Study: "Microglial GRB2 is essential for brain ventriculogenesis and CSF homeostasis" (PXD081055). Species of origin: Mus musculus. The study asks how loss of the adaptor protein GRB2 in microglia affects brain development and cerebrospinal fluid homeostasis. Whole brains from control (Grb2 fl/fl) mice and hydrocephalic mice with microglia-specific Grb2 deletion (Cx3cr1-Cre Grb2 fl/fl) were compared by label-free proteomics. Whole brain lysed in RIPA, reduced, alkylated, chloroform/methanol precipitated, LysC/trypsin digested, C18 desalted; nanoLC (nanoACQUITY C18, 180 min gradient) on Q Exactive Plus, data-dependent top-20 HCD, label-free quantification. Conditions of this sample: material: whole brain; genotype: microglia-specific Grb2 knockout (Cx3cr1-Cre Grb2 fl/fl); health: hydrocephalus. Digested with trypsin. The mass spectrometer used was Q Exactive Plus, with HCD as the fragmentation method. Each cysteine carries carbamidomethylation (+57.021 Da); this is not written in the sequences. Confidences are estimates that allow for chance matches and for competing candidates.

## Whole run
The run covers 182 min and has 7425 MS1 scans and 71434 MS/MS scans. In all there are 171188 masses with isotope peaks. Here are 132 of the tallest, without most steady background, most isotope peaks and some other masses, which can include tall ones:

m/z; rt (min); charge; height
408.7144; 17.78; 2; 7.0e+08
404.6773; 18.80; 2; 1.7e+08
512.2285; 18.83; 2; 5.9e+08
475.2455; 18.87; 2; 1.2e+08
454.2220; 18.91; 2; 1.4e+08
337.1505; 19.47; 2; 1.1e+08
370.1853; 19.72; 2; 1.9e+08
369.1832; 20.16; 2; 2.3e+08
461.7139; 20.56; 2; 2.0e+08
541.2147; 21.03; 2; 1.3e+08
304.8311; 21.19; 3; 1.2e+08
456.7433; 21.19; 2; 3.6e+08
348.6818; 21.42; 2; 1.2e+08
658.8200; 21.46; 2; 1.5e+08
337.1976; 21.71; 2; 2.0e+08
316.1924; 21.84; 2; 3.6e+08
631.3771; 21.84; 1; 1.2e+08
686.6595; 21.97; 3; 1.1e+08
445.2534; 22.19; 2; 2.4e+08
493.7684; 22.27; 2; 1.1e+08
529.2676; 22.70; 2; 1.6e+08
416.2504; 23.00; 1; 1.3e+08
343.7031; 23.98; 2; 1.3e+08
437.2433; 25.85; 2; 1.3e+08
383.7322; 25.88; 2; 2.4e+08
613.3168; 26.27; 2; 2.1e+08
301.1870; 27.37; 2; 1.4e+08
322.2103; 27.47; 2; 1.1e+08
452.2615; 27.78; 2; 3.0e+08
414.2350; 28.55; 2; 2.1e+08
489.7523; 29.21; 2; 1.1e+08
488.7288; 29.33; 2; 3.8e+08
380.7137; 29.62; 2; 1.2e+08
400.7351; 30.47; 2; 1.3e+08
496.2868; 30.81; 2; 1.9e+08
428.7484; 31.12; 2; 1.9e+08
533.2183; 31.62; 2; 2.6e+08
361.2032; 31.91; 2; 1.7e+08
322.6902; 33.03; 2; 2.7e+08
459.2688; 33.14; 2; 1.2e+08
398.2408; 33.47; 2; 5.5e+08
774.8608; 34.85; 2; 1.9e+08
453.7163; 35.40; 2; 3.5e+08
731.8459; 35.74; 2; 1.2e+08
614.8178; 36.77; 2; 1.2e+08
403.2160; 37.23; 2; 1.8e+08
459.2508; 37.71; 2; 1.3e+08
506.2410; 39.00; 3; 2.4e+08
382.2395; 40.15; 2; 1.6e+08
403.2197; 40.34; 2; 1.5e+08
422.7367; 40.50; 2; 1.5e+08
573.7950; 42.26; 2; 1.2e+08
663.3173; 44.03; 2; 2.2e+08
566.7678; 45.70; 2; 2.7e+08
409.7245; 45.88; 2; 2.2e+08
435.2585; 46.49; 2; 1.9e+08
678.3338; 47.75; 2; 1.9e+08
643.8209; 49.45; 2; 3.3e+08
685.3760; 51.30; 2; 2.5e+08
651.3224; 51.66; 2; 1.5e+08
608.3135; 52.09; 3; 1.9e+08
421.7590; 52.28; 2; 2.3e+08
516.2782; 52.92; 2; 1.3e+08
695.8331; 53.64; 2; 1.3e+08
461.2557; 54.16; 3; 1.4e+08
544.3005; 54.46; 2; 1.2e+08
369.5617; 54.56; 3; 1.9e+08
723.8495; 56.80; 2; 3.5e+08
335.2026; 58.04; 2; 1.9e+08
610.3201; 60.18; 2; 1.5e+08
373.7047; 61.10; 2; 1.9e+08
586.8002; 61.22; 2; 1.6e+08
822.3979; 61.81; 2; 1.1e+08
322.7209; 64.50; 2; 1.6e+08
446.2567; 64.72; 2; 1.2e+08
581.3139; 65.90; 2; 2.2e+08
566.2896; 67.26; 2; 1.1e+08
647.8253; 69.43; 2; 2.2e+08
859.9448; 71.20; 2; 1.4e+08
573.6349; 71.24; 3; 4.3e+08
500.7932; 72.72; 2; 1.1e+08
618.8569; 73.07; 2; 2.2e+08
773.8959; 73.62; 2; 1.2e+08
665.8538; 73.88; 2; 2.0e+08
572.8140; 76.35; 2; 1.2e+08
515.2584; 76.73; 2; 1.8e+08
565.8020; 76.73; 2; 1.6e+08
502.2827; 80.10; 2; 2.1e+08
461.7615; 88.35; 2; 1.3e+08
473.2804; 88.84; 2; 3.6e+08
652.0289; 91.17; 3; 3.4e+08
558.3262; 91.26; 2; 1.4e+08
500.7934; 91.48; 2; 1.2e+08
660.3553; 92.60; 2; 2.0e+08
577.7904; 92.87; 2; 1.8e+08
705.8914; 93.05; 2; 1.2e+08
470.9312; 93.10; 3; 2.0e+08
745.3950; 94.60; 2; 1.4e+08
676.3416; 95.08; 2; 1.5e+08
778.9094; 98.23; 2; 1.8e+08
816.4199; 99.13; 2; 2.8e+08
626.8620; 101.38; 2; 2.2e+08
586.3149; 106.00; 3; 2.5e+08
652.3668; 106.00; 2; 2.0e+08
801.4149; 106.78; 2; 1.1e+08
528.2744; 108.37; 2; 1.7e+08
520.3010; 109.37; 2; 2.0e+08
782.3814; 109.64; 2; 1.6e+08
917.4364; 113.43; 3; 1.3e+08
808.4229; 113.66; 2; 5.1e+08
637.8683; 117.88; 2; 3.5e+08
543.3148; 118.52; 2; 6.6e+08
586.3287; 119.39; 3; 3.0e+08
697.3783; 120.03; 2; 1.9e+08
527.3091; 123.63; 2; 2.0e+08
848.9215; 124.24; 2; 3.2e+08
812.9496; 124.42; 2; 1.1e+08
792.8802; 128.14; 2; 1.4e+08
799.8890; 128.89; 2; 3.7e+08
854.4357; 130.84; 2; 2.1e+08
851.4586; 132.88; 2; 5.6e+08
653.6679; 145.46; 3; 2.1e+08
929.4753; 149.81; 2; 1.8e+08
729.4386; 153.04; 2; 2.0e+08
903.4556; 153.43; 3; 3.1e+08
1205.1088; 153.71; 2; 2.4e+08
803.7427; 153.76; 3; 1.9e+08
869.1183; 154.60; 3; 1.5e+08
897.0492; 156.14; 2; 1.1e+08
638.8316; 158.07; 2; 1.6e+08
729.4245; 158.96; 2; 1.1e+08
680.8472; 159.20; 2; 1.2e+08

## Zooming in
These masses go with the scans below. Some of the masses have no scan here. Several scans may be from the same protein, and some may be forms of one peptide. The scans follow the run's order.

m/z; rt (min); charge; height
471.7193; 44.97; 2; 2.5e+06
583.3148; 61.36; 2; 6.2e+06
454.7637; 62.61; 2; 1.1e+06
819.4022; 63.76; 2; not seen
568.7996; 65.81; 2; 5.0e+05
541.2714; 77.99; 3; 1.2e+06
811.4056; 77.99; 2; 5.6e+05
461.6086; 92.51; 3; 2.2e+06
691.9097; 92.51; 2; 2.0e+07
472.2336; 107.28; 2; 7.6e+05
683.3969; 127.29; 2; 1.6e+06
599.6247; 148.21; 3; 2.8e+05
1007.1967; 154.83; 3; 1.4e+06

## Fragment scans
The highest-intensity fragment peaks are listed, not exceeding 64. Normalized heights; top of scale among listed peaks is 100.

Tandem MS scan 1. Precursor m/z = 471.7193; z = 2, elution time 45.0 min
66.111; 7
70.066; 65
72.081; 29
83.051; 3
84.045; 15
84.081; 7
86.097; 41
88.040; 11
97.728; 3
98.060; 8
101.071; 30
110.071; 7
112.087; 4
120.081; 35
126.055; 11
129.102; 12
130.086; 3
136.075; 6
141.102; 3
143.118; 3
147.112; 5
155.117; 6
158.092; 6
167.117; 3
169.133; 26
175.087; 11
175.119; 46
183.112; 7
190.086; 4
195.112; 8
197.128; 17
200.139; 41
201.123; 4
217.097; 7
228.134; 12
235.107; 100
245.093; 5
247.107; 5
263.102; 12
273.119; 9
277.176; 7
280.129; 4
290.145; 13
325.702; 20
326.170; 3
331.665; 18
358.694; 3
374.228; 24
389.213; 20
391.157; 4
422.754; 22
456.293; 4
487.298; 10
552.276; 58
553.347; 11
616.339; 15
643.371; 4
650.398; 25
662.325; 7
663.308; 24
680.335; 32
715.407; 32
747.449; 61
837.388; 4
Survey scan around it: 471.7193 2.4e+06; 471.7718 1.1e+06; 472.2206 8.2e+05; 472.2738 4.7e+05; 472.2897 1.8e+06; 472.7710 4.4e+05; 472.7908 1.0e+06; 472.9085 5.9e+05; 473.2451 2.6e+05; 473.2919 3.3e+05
Possible identities:
1) DFQYVDR - very strong, 99%
Protein: Epsin-1 (Epn1, Q80VP1)
Marked peaks:
- imm V, 72.081
- imm Q-NH3, 84.045
- a1, 88.040
- imm Q, 101.071
- imm R-NH3, 112.087
- imm F, 120.081
- imm Y, 136.075
- y1-NH3, 158.092
- y1, 175.119
- a2, 235.107
- b2-H2O, 245.093
- b2, 263.102
- y2-NH3, 273.119
- y2, 290.145
- y5-H2O²⁺, 331.665
- y3, 389.213
- b3, 391.157
- y4, 552.276
- y5-H2O, 662.325
- y5-NH3, 663.308
- y5, 680.335

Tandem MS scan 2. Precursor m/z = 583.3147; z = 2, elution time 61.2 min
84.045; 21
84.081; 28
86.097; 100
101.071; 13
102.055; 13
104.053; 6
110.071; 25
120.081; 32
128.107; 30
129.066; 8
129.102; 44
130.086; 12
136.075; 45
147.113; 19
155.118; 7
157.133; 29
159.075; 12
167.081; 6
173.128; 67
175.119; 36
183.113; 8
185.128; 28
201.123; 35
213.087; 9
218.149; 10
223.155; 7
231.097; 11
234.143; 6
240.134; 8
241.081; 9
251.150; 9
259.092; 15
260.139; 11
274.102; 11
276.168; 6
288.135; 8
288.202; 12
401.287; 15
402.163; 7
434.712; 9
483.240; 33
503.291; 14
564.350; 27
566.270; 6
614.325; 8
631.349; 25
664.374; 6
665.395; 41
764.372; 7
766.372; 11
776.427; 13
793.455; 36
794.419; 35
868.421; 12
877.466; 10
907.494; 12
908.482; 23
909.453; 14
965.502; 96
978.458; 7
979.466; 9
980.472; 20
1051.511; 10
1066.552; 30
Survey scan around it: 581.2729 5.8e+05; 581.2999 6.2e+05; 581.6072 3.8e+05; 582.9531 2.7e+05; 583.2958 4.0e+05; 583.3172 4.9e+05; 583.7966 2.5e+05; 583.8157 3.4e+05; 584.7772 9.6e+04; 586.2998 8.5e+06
Possible identities:
1) VTGDQTYLLR - very strong, 99%
Protein: LanC-like protein 2 (Lancl2, Q9JJK2)
Marked peaks:
- imm Q-NH3, 84.045
- imm L/I, 86.097
- imm Q, 101.071
- imm Y, 136.075
- int TG, 159.075
- a2, 173.128
- y1, 175.119
- b2-H2O, 183.113
- b2, 201.123
- b3-H2O, 240.134
- int TGD, 274.102
- y2, 288.202
- y3, 401.287
- int TGDQ, 402.163
- y4, 564.350
- y5, 665.395
- y6-NH3, 776.427
- y6, 793.455
- y7, 908.482
- y8, 965.502
- y9, 1066.552

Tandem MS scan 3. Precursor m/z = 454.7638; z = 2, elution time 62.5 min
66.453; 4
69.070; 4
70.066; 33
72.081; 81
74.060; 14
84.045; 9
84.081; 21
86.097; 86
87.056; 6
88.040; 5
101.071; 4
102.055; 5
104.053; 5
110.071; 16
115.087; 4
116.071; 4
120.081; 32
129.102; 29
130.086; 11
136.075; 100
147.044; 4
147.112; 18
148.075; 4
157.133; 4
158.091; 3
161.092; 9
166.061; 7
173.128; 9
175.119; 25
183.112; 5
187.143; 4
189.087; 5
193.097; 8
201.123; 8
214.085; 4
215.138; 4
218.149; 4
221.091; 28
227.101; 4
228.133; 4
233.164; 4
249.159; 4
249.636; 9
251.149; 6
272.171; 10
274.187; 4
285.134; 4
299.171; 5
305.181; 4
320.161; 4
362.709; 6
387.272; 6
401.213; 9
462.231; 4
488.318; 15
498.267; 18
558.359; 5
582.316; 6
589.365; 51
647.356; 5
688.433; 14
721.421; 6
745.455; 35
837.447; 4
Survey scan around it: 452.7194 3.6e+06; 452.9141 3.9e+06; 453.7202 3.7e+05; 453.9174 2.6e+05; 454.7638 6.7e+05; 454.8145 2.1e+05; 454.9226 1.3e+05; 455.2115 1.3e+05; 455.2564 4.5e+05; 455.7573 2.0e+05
Possible identities:
1) YGVTTIVR - weak, 50%
2) YGVTTLVR - weak, 50%
Protein: Protein tyrosine phosphatase type IVA 1 (Ptp4a1, Q63739) (or a close relative)
Marked peaks for the leading candidate:
- imm V, 72.081
- imm T, 74.060
- imm L/I, 86.097
- imm Y, 136.075
- y1-NH3, 158.091
- int VT-CO, 173.128
- y1, 175.119
- int VT-H2O, 183.112
- int TI-CO, 187.143
- a2, 193.097
- int VT, 201.123
- int TI, 215.138
- b2, 221.091
- y2, 274.187
- b3, 320.161
- y3, 387.272
- y4, 488.318
- y5, 589.365
- y6, 688.433
- y7, 745.455

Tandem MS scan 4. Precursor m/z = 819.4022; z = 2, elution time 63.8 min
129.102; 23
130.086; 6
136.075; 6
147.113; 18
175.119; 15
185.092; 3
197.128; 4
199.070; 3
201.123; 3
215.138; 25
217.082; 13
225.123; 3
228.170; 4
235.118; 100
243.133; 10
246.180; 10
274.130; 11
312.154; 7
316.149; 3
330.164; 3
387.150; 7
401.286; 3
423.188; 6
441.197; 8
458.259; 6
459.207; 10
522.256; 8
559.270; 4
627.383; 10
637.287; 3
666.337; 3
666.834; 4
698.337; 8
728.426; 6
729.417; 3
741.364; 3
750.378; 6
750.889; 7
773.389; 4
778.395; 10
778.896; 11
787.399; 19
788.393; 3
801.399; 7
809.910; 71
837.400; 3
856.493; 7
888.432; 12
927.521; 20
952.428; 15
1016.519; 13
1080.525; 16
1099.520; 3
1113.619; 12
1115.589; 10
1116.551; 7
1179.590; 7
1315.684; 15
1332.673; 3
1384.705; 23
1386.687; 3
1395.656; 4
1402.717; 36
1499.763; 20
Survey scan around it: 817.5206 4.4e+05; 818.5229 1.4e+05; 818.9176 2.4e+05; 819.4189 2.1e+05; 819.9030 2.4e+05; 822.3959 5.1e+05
Possible identities:
1) ELSEVKDSLDM[+15.9949]EVK - very strong, 99%
Protein: Endophilin-A1 (Sh3gl2, Q62420)
Marked peaks:
- y1-H2O, 129.102
- y1-NH3, 130.086
- y1, 147.113
- a2, 215.138
- b2-H2O, 225.123
- y2-H2O, 228.170
- b2, 243.133
- y2, 246.180
- b3-H2O, 312.154
- int SEV, 316.149
- b3, 330.164
- b4-H2O, 441.197
- y4-CH4SO, 458.259
- b4, 459.207
- y4, 522.256
- y5, 637.287
- y12-CH4SO²⁺, 666.337
- y12-CH4SO²⁺+i, 666.834
- y12²⁺, 698.337
- y6, 750.378
- prec-CH4SO²⁺, 787.399
- b7, 801.399
- y7, 837.400
- b8, 888.432
- y8, 952.428
- y9-CH4SO, 1016.519
- y9, 1080.525
- b10-NH3, 1099.520
- y10-CH4SO, 1115.589
- b10, 1116.551
- y10, 1179.590
- y12, 1395.656
Probable second peptide in the scan: HPSSDSVAQTPELLR/2 at m/z 818.92, with y1 175.119, b2 235.118, y3 401.286, y5 627.383, y6 728.426, y8 927.521, y10 1113.619, y12 1315.684, y13 1402.717, y14 1499.763

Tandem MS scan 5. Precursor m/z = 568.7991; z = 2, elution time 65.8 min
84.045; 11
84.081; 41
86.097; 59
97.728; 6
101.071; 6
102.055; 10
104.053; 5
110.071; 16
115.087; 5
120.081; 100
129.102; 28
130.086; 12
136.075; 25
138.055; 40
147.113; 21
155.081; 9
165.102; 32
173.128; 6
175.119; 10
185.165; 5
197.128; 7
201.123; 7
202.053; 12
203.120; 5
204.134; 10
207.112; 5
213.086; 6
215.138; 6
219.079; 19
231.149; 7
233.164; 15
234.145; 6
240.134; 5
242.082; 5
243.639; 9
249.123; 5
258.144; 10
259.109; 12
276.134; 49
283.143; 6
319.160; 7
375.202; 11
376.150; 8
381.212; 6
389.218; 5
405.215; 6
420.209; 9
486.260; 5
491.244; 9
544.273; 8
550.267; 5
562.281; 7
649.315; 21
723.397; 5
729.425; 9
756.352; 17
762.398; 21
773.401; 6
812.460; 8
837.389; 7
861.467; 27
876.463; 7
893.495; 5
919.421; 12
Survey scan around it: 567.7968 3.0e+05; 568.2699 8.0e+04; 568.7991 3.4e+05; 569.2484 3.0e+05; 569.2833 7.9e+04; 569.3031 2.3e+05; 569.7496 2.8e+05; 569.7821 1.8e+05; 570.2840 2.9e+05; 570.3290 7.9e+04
Possible identities:
1) FQVLSAATDGK - very strong, 99%
Protein: Cytoplasmic dynein 2 intermediate chain 2 (Dync2i2, Q5U4F6)
Marked peaks:
- imm Q-NH3, 84.045
- imm K-NH3, 84.081
- imm L/I, 86.097
- imm Q, 101.071
- imm F, 120.081
- y1-H2O, 129.102
- y1-NH3, 130.086
- y1, 147.113
- int LS-CO, 173.128
- int LS, 201.123
- y2, 204.134
- b2-NH3, 259.109
- b2, 276.134
- y3, 319.160
- b3, 375.202
- y4, 420.209
- y10-H2O²⁺, 486.260
- y5, 491.244
- y6-H2O, 544.273
- y6, 562.281
- y7, 649.315
- y8, 762.398
- y9, 861.467

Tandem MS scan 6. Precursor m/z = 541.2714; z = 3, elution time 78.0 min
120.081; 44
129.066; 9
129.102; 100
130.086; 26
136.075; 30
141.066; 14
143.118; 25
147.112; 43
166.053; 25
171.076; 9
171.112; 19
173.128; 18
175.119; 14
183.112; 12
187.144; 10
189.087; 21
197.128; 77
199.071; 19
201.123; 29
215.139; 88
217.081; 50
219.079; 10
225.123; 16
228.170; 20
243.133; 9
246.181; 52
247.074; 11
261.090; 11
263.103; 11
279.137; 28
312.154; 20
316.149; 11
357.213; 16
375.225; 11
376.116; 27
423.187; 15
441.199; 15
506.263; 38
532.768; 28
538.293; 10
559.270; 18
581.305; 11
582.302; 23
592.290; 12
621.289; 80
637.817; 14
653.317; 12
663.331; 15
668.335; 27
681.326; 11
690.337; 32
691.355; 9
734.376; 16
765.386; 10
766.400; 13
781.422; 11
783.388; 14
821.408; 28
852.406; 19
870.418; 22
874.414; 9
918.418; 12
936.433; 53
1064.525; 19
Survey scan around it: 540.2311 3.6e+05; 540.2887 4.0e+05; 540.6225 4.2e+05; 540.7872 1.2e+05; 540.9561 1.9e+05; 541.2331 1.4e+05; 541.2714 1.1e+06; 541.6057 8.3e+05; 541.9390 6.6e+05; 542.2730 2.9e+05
Against scan 4, the neutral mass is about 16.00 Da lighter. Shared peaks include scan 4's b2, y1 and y2. Moved by the same mass: scan 4's y4 to 506.263, y5 to 621.289, y6 to 734.376, y7 to 821.408, y8 to 936.433.
Possible identities:
1) ELSEVKDSLDMEVK - very strong, 99%
Protein: Endophilin-A1 (Sh3gl2, Q62420)
Marked peaks:
- y1-H2O, 129.102
- y1-NH3, 130.086
- y1, 147.112
- int LS-CO, 173.128
- int LS-H2O, 183.112
- int SE-CO, 189.087
- int SE-H2O, 199.071
- int LS, 201.123
- a2, 215.139
- int SE, 217.081
- int DM-CO, 219.079
- b2-H2O, 225.123
- y2-H2O, 228.170
- b2, 243.133
- y2, 246.181
- int DM, 247.074
- int ME, 261.090
- b3-H2O, 312.154
- int SEV, 316.149
- y3-H2O, 357.213
- y3, 375.225
- int DME, 376.116
- b4-H2O, 441.199
- y4, 506.263
- y9²⁺, 532.768
- y10²⁺, 582.302
- y5, 621.289
- y11-H2O²⁺, 637.817
- y12-H2O²⁺, 681.326
- y12²⁺, 690.337
- y6, 734.376
- b7-H2O, 783.388
- y7, 821.408
- b8-H2O, 870.418
- y8-H2O, 918.418
- y8, 936.433
- y9, 1064.525

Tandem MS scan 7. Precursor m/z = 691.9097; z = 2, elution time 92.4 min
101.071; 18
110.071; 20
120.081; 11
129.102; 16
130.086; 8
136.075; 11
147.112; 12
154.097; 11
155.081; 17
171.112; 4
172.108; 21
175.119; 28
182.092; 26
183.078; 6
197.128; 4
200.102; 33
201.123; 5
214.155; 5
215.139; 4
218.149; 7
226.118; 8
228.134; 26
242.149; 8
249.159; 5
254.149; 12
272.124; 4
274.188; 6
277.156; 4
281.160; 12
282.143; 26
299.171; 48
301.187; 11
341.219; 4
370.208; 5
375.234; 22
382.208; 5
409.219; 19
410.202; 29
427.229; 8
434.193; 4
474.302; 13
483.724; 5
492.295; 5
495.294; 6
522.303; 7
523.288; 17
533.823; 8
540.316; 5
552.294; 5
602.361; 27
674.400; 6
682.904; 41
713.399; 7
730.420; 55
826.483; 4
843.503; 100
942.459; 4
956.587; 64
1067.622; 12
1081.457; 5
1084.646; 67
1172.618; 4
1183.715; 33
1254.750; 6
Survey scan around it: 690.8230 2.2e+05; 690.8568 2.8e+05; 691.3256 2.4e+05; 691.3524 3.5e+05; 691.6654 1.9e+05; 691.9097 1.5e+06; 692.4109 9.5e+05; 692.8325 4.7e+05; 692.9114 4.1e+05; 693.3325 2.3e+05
Possible identities:
1) QAVQILQQVTVR - very strong, 99%
Protein: Endophilin-A1 (Sh3gl2, Q62420)
Marked peaks:
- a1, 101.071
- int AV, 171.112
- a2, 172.108
- y1, 175.119
- b2-H2O, 182.092
- b2-NH3, 183.078
- b2, 200.102
- int VT, 201.123
- int QI-CO, 214.155
- int VQ, 228.134
- int QI, 242.149
- y2, 274.188
- b3-H2O, 281.160
- b3-NH3, 282.143
- b3, 299.171
- int VQI, 341.219
- int LQQ, 370.208
- y3, 375.234
- b4-H2O, 409.219
- b4-NH3, 410.202
- b4, 427.229
- y4, 474.302
- b5-H2O, 522.303
- b5-NH3, 523.288
- y9-H2O²⁺, 533.823
- b5, 540.316
- y5, 602.361
- prec-H2O²⁺, 682.904
- y6-NH3, 713.399
- y6, 730.420
- y7-NH3, 826.483
- y7, 843.503
- y8, 956.587
- y9-NH3, 1067.622
- y9, 1084.646
- y10, 1183.715
- y11, 1254.750

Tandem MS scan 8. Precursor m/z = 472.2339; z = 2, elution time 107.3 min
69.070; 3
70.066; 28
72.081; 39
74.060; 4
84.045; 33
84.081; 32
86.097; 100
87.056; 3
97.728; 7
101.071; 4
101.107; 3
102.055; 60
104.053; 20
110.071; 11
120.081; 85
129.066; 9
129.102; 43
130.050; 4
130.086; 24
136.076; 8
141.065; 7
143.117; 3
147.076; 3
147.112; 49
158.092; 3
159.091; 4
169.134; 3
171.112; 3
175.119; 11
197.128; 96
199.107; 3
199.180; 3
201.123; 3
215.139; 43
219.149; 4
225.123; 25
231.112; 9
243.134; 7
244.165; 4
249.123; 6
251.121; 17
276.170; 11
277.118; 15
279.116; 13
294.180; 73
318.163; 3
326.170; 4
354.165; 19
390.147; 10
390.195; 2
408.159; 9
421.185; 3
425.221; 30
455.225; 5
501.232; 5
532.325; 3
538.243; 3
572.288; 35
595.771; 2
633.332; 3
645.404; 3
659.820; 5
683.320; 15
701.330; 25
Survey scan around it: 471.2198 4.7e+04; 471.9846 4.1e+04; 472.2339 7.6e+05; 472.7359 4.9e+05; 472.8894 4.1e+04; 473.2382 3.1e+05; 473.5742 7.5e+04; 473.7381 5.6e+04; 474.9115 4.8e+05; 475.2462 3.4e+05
Possible identities:
1) ELEFMFK - very strong, 99%
Protein: C-type lectin domain family 2 member L (Clec2l, P0C7M9)
Marked peaks:
- imm E-H2O, 84.045
- imm K-NH3, 84.081
- imm L/I, 86.097
- imm K, 101.107
- a1, 102.055
- imm M, 104.053
- imm F, 120.081
- y1-H2O, 129.102
- y1-NH3, 130.086
- y1, 147.112
- a2, 215.139
- b2-H2O, 225.123
- b2, 243.134
- int EF-CO, 249.123
- int FM-CO, 251.121
- y2-H2O, 276.170
- int EF, 277.118
- int FM, 279.116
- y2, 294.180
- b3-H2O, 354.165
- int EFM-H2O, 390.147
- int EFM, 408.159
- y3, 425.221
- b4-H2O, 501.232
- y4, 572.288
- y5-H2O, 683.320
- y5, 701.330

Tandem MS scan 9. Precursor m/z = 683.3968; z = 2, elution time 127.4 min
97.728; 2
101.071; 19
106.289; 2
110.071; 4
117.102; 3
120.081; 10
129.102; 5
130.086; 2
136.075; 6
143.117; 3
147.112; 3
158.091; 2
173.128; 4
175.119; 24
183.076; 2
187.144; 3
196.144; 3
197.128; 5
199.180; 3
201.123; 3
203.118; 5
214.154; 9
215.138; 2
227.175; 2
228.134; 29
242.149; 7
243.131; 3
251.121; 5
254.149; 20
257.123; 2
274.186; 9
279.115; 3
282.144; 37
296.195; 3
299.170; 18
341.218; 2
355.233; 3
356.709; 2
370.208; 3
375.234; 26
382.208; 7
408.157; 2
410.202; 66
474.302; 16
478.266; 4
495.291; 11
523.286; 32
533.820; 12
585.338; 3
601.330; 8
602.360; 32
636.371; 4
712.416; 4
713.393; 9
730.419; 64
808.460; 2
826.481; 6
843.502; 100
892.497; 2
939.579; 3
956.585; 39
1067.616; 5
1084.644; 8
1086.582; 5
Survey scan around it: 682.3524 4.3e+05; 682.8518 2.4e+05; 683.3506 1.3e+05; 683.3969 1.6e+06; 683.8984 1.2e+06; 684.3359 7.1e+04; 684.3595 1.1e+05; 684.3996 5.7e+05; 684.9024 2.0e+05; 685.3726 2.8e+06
Compared with scan 7, the neutral mass is about 17.03 Da lighter. The peaks in common include that scan's y2, y3, y4, y5, y6, y7, y8 and y9. Moved by the same mass: that scan's b2 to 183.076, b3 to 282.144, b4 to 410.202, b5 to 523.286.
Possible identities:
1) [-17.0265]-QAVQILQQVTVR - very strong, 99%
Protein: Endophilin-A1 (Sh3gl2, Q62420)
Marked peaks:
- imm Q, 101.071
- y1-NH3, 158.091
- int VT-CO, 173.128
- y1, 175.119
- b2, 183.076
- int IL-CO, 199.180
- int VT, 201.123
- int QI-CO, 214.154
- int IL, 227.175
- int VQ, 228.134
- int QI, 242.149
- a3, 254.149
- int QQ, 257.123
- y2, 274.186
- b3, 282.144
- int AVQ, 299.170
- int VQI, 341.218
- int QIL, 355.233
- y6-H2O²⁺, 356.709
- int LQQ, 370.208
- y3, 375.234
- a4, 382.208
- b4, 410.202
- y4, 474.302
- a5, 495.291
- b5, 523.286
- y9-H2O²⁺, 533.820
- y5-NH3, 585.338
- y5, 602.360
- b6, 636.371
- y6-NH3, 713.393
- y6, 730.419
- y7-NH3, 826.481
- y7, 843.502
- y8, 956.585
- y9-NH3, 1067.616
- y9, 1084.644

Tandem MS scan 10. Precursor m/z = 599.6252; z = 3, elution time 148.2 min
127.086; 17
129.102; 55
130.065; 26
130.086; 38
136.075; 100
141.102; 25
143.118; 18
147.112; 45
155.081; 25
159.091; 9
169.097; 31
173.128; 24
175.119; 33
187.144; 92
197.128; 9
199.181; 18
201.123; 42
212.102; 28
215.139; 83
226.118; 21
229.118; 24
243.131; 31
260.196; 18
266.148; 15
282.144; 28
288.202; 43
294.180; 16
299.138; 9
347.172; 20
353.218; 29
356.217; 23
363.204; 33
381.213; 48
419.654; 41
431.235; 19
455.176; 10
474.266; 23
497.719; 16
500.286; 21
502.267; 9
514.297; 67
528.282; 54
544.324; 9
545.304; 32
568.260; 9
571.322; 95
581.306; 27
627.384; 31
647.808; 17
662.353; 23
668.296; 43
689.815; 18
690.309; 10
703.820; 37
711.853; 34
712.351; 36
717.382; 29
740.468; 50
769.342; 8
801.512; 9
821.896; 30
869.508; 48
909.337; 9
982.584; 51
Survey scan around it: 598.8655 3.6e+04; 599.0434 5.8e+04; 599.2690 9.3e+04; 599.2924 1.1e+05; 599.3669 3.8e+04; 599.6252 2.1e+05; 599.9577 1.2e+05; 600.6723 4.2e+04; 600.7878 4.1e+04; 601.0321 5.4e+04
Possible identities:
1) GPGYPQAEALLAEAMLK, carrying a calcium ion in place of two protons (+37.947 Da) at an undetermined site - weak, 40%
Protein: Endophilin-A1 (Sh3gl2, Q62420), if the peptide is right
Marked peaks:
- a2, 127.086
- y1-H2O, 129.102
- y1-NH3, 130.086
- imm Y, 136.075
- y1, 147.112
- b2, 155.081
- b3, 212.102
- y2, 260.196
- y6, 662.353
- y13²⁺, 711.853
- y13²⁺+i, 712.351
- y15²⁺, 821.896
- b9, 909.337

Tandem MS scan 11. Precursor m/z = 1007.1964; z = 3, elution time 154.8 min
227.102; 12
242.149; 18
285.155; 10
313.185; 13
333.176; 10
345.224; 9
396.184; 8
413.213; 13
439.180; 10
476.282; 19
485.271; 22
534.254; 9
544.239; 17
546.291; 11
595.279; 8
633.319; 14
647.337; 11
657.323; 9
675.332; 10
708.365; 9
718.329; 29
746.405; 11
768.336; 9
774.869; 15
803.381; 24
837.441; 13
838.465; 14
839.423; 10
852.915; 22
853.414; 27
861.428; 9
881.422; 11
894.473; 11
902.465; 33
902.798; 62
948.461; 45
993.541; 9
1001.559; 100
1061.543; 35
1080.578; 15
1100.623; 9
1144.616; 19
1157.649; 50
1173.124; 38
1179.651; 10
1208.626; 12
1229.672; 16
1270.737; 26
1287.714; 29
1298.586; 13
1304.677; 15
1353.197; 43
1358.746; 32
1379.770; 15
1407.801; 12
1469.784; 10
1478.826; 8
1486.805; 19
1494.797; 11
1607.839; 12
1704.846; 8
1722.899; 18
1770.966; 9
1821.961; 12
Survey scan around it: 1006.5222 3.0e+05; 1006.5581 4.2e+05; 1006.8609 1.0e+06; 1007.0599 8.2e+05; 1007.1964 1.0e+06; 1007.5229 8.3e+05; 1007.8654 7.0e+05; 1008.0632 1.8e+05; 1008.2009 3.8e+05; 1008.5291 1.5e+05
Possible identities:
1) TPESFLGPNAALVDLDSLVSRPGPTPPGSK - strong, 90%
Protein: Epsin-1 (Epn1, Q80VP1)
Marked peaks:
- y6-NH3²⁺, 285.155
- y5, 485.271
- b5-H2O, 544.239
- a6, 647.337
- b6-H2O, 657.323
- b6, 675.332
- y9, 837.441
- y10, 993.541
- y11, 1080.578
- y23²⁺, 1144.616
- y24²⁺, 1173.124
- y12, 1179.651
- b24-H2O²⁺, 1208.626
- y25²⁺, 1229.672
- y14, 1379.770
- y15, 1494.797
- y17, 1722.899
- y18, 1821.961

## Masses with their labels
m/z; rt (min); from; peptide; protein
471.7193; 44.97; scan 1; DFQYVDR; Epn1
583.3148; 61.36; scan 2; VTGDQTYLLR; Lancl2
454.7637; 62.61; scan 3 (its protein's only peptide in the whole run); YGVTTIVR (I or L uncertain); Ptp4a1 (or a close relative) (rests on one peptide)
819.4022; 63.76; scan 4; ELSEVKDSLDM[+15.9949]EVK; Sh3gl2
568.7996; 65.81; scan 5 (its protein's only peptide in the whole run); FQVLSAATDGK; Dync2i2 (rests on one peptide)
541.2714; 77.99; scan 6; ELSEVKDSLDMEVK; Sh3gl2
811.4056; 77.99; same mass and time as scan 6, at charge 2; ELSEVKDSLDMEVK; Sh3gl2
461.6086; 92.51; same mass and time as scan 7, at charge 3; QAVQILQQVTVR; Sh3gl2
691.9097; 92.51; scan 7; QAVQILQQVTVR; Sh3gl2
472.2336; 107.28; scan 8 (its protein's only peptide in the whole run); ELEFMFK; Clec2l (rests on one peptide)
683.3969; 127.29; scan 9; [-17.0265]-QAVQILQQVTVR; Sh3gl2
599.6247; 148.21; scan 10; GPGYPQAEALLAEAMLK with a calcium ion in place of two protons (+37.947 Da) (unlocalised) (only a guess); Sh3gl2, if the peptide is right
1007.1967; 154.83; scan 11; TPESFLGPNAALVDLDSLVSRPGPTPPGSK; Epn1

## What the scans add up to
- Scans 1 and 11: 2 peptides of Epsin-1 (Epn1, Q80VP1). These scans cover residues 108-114 and 469-498 of its 575 residues.
- Scans 4, 6, 7 and 9: 2 peptides of Endophilin-A1 (Sh3gl2, Q62420). These scans cover residues 123-136 and 228-239 of its 352 residues. Scan 10 may belong here too.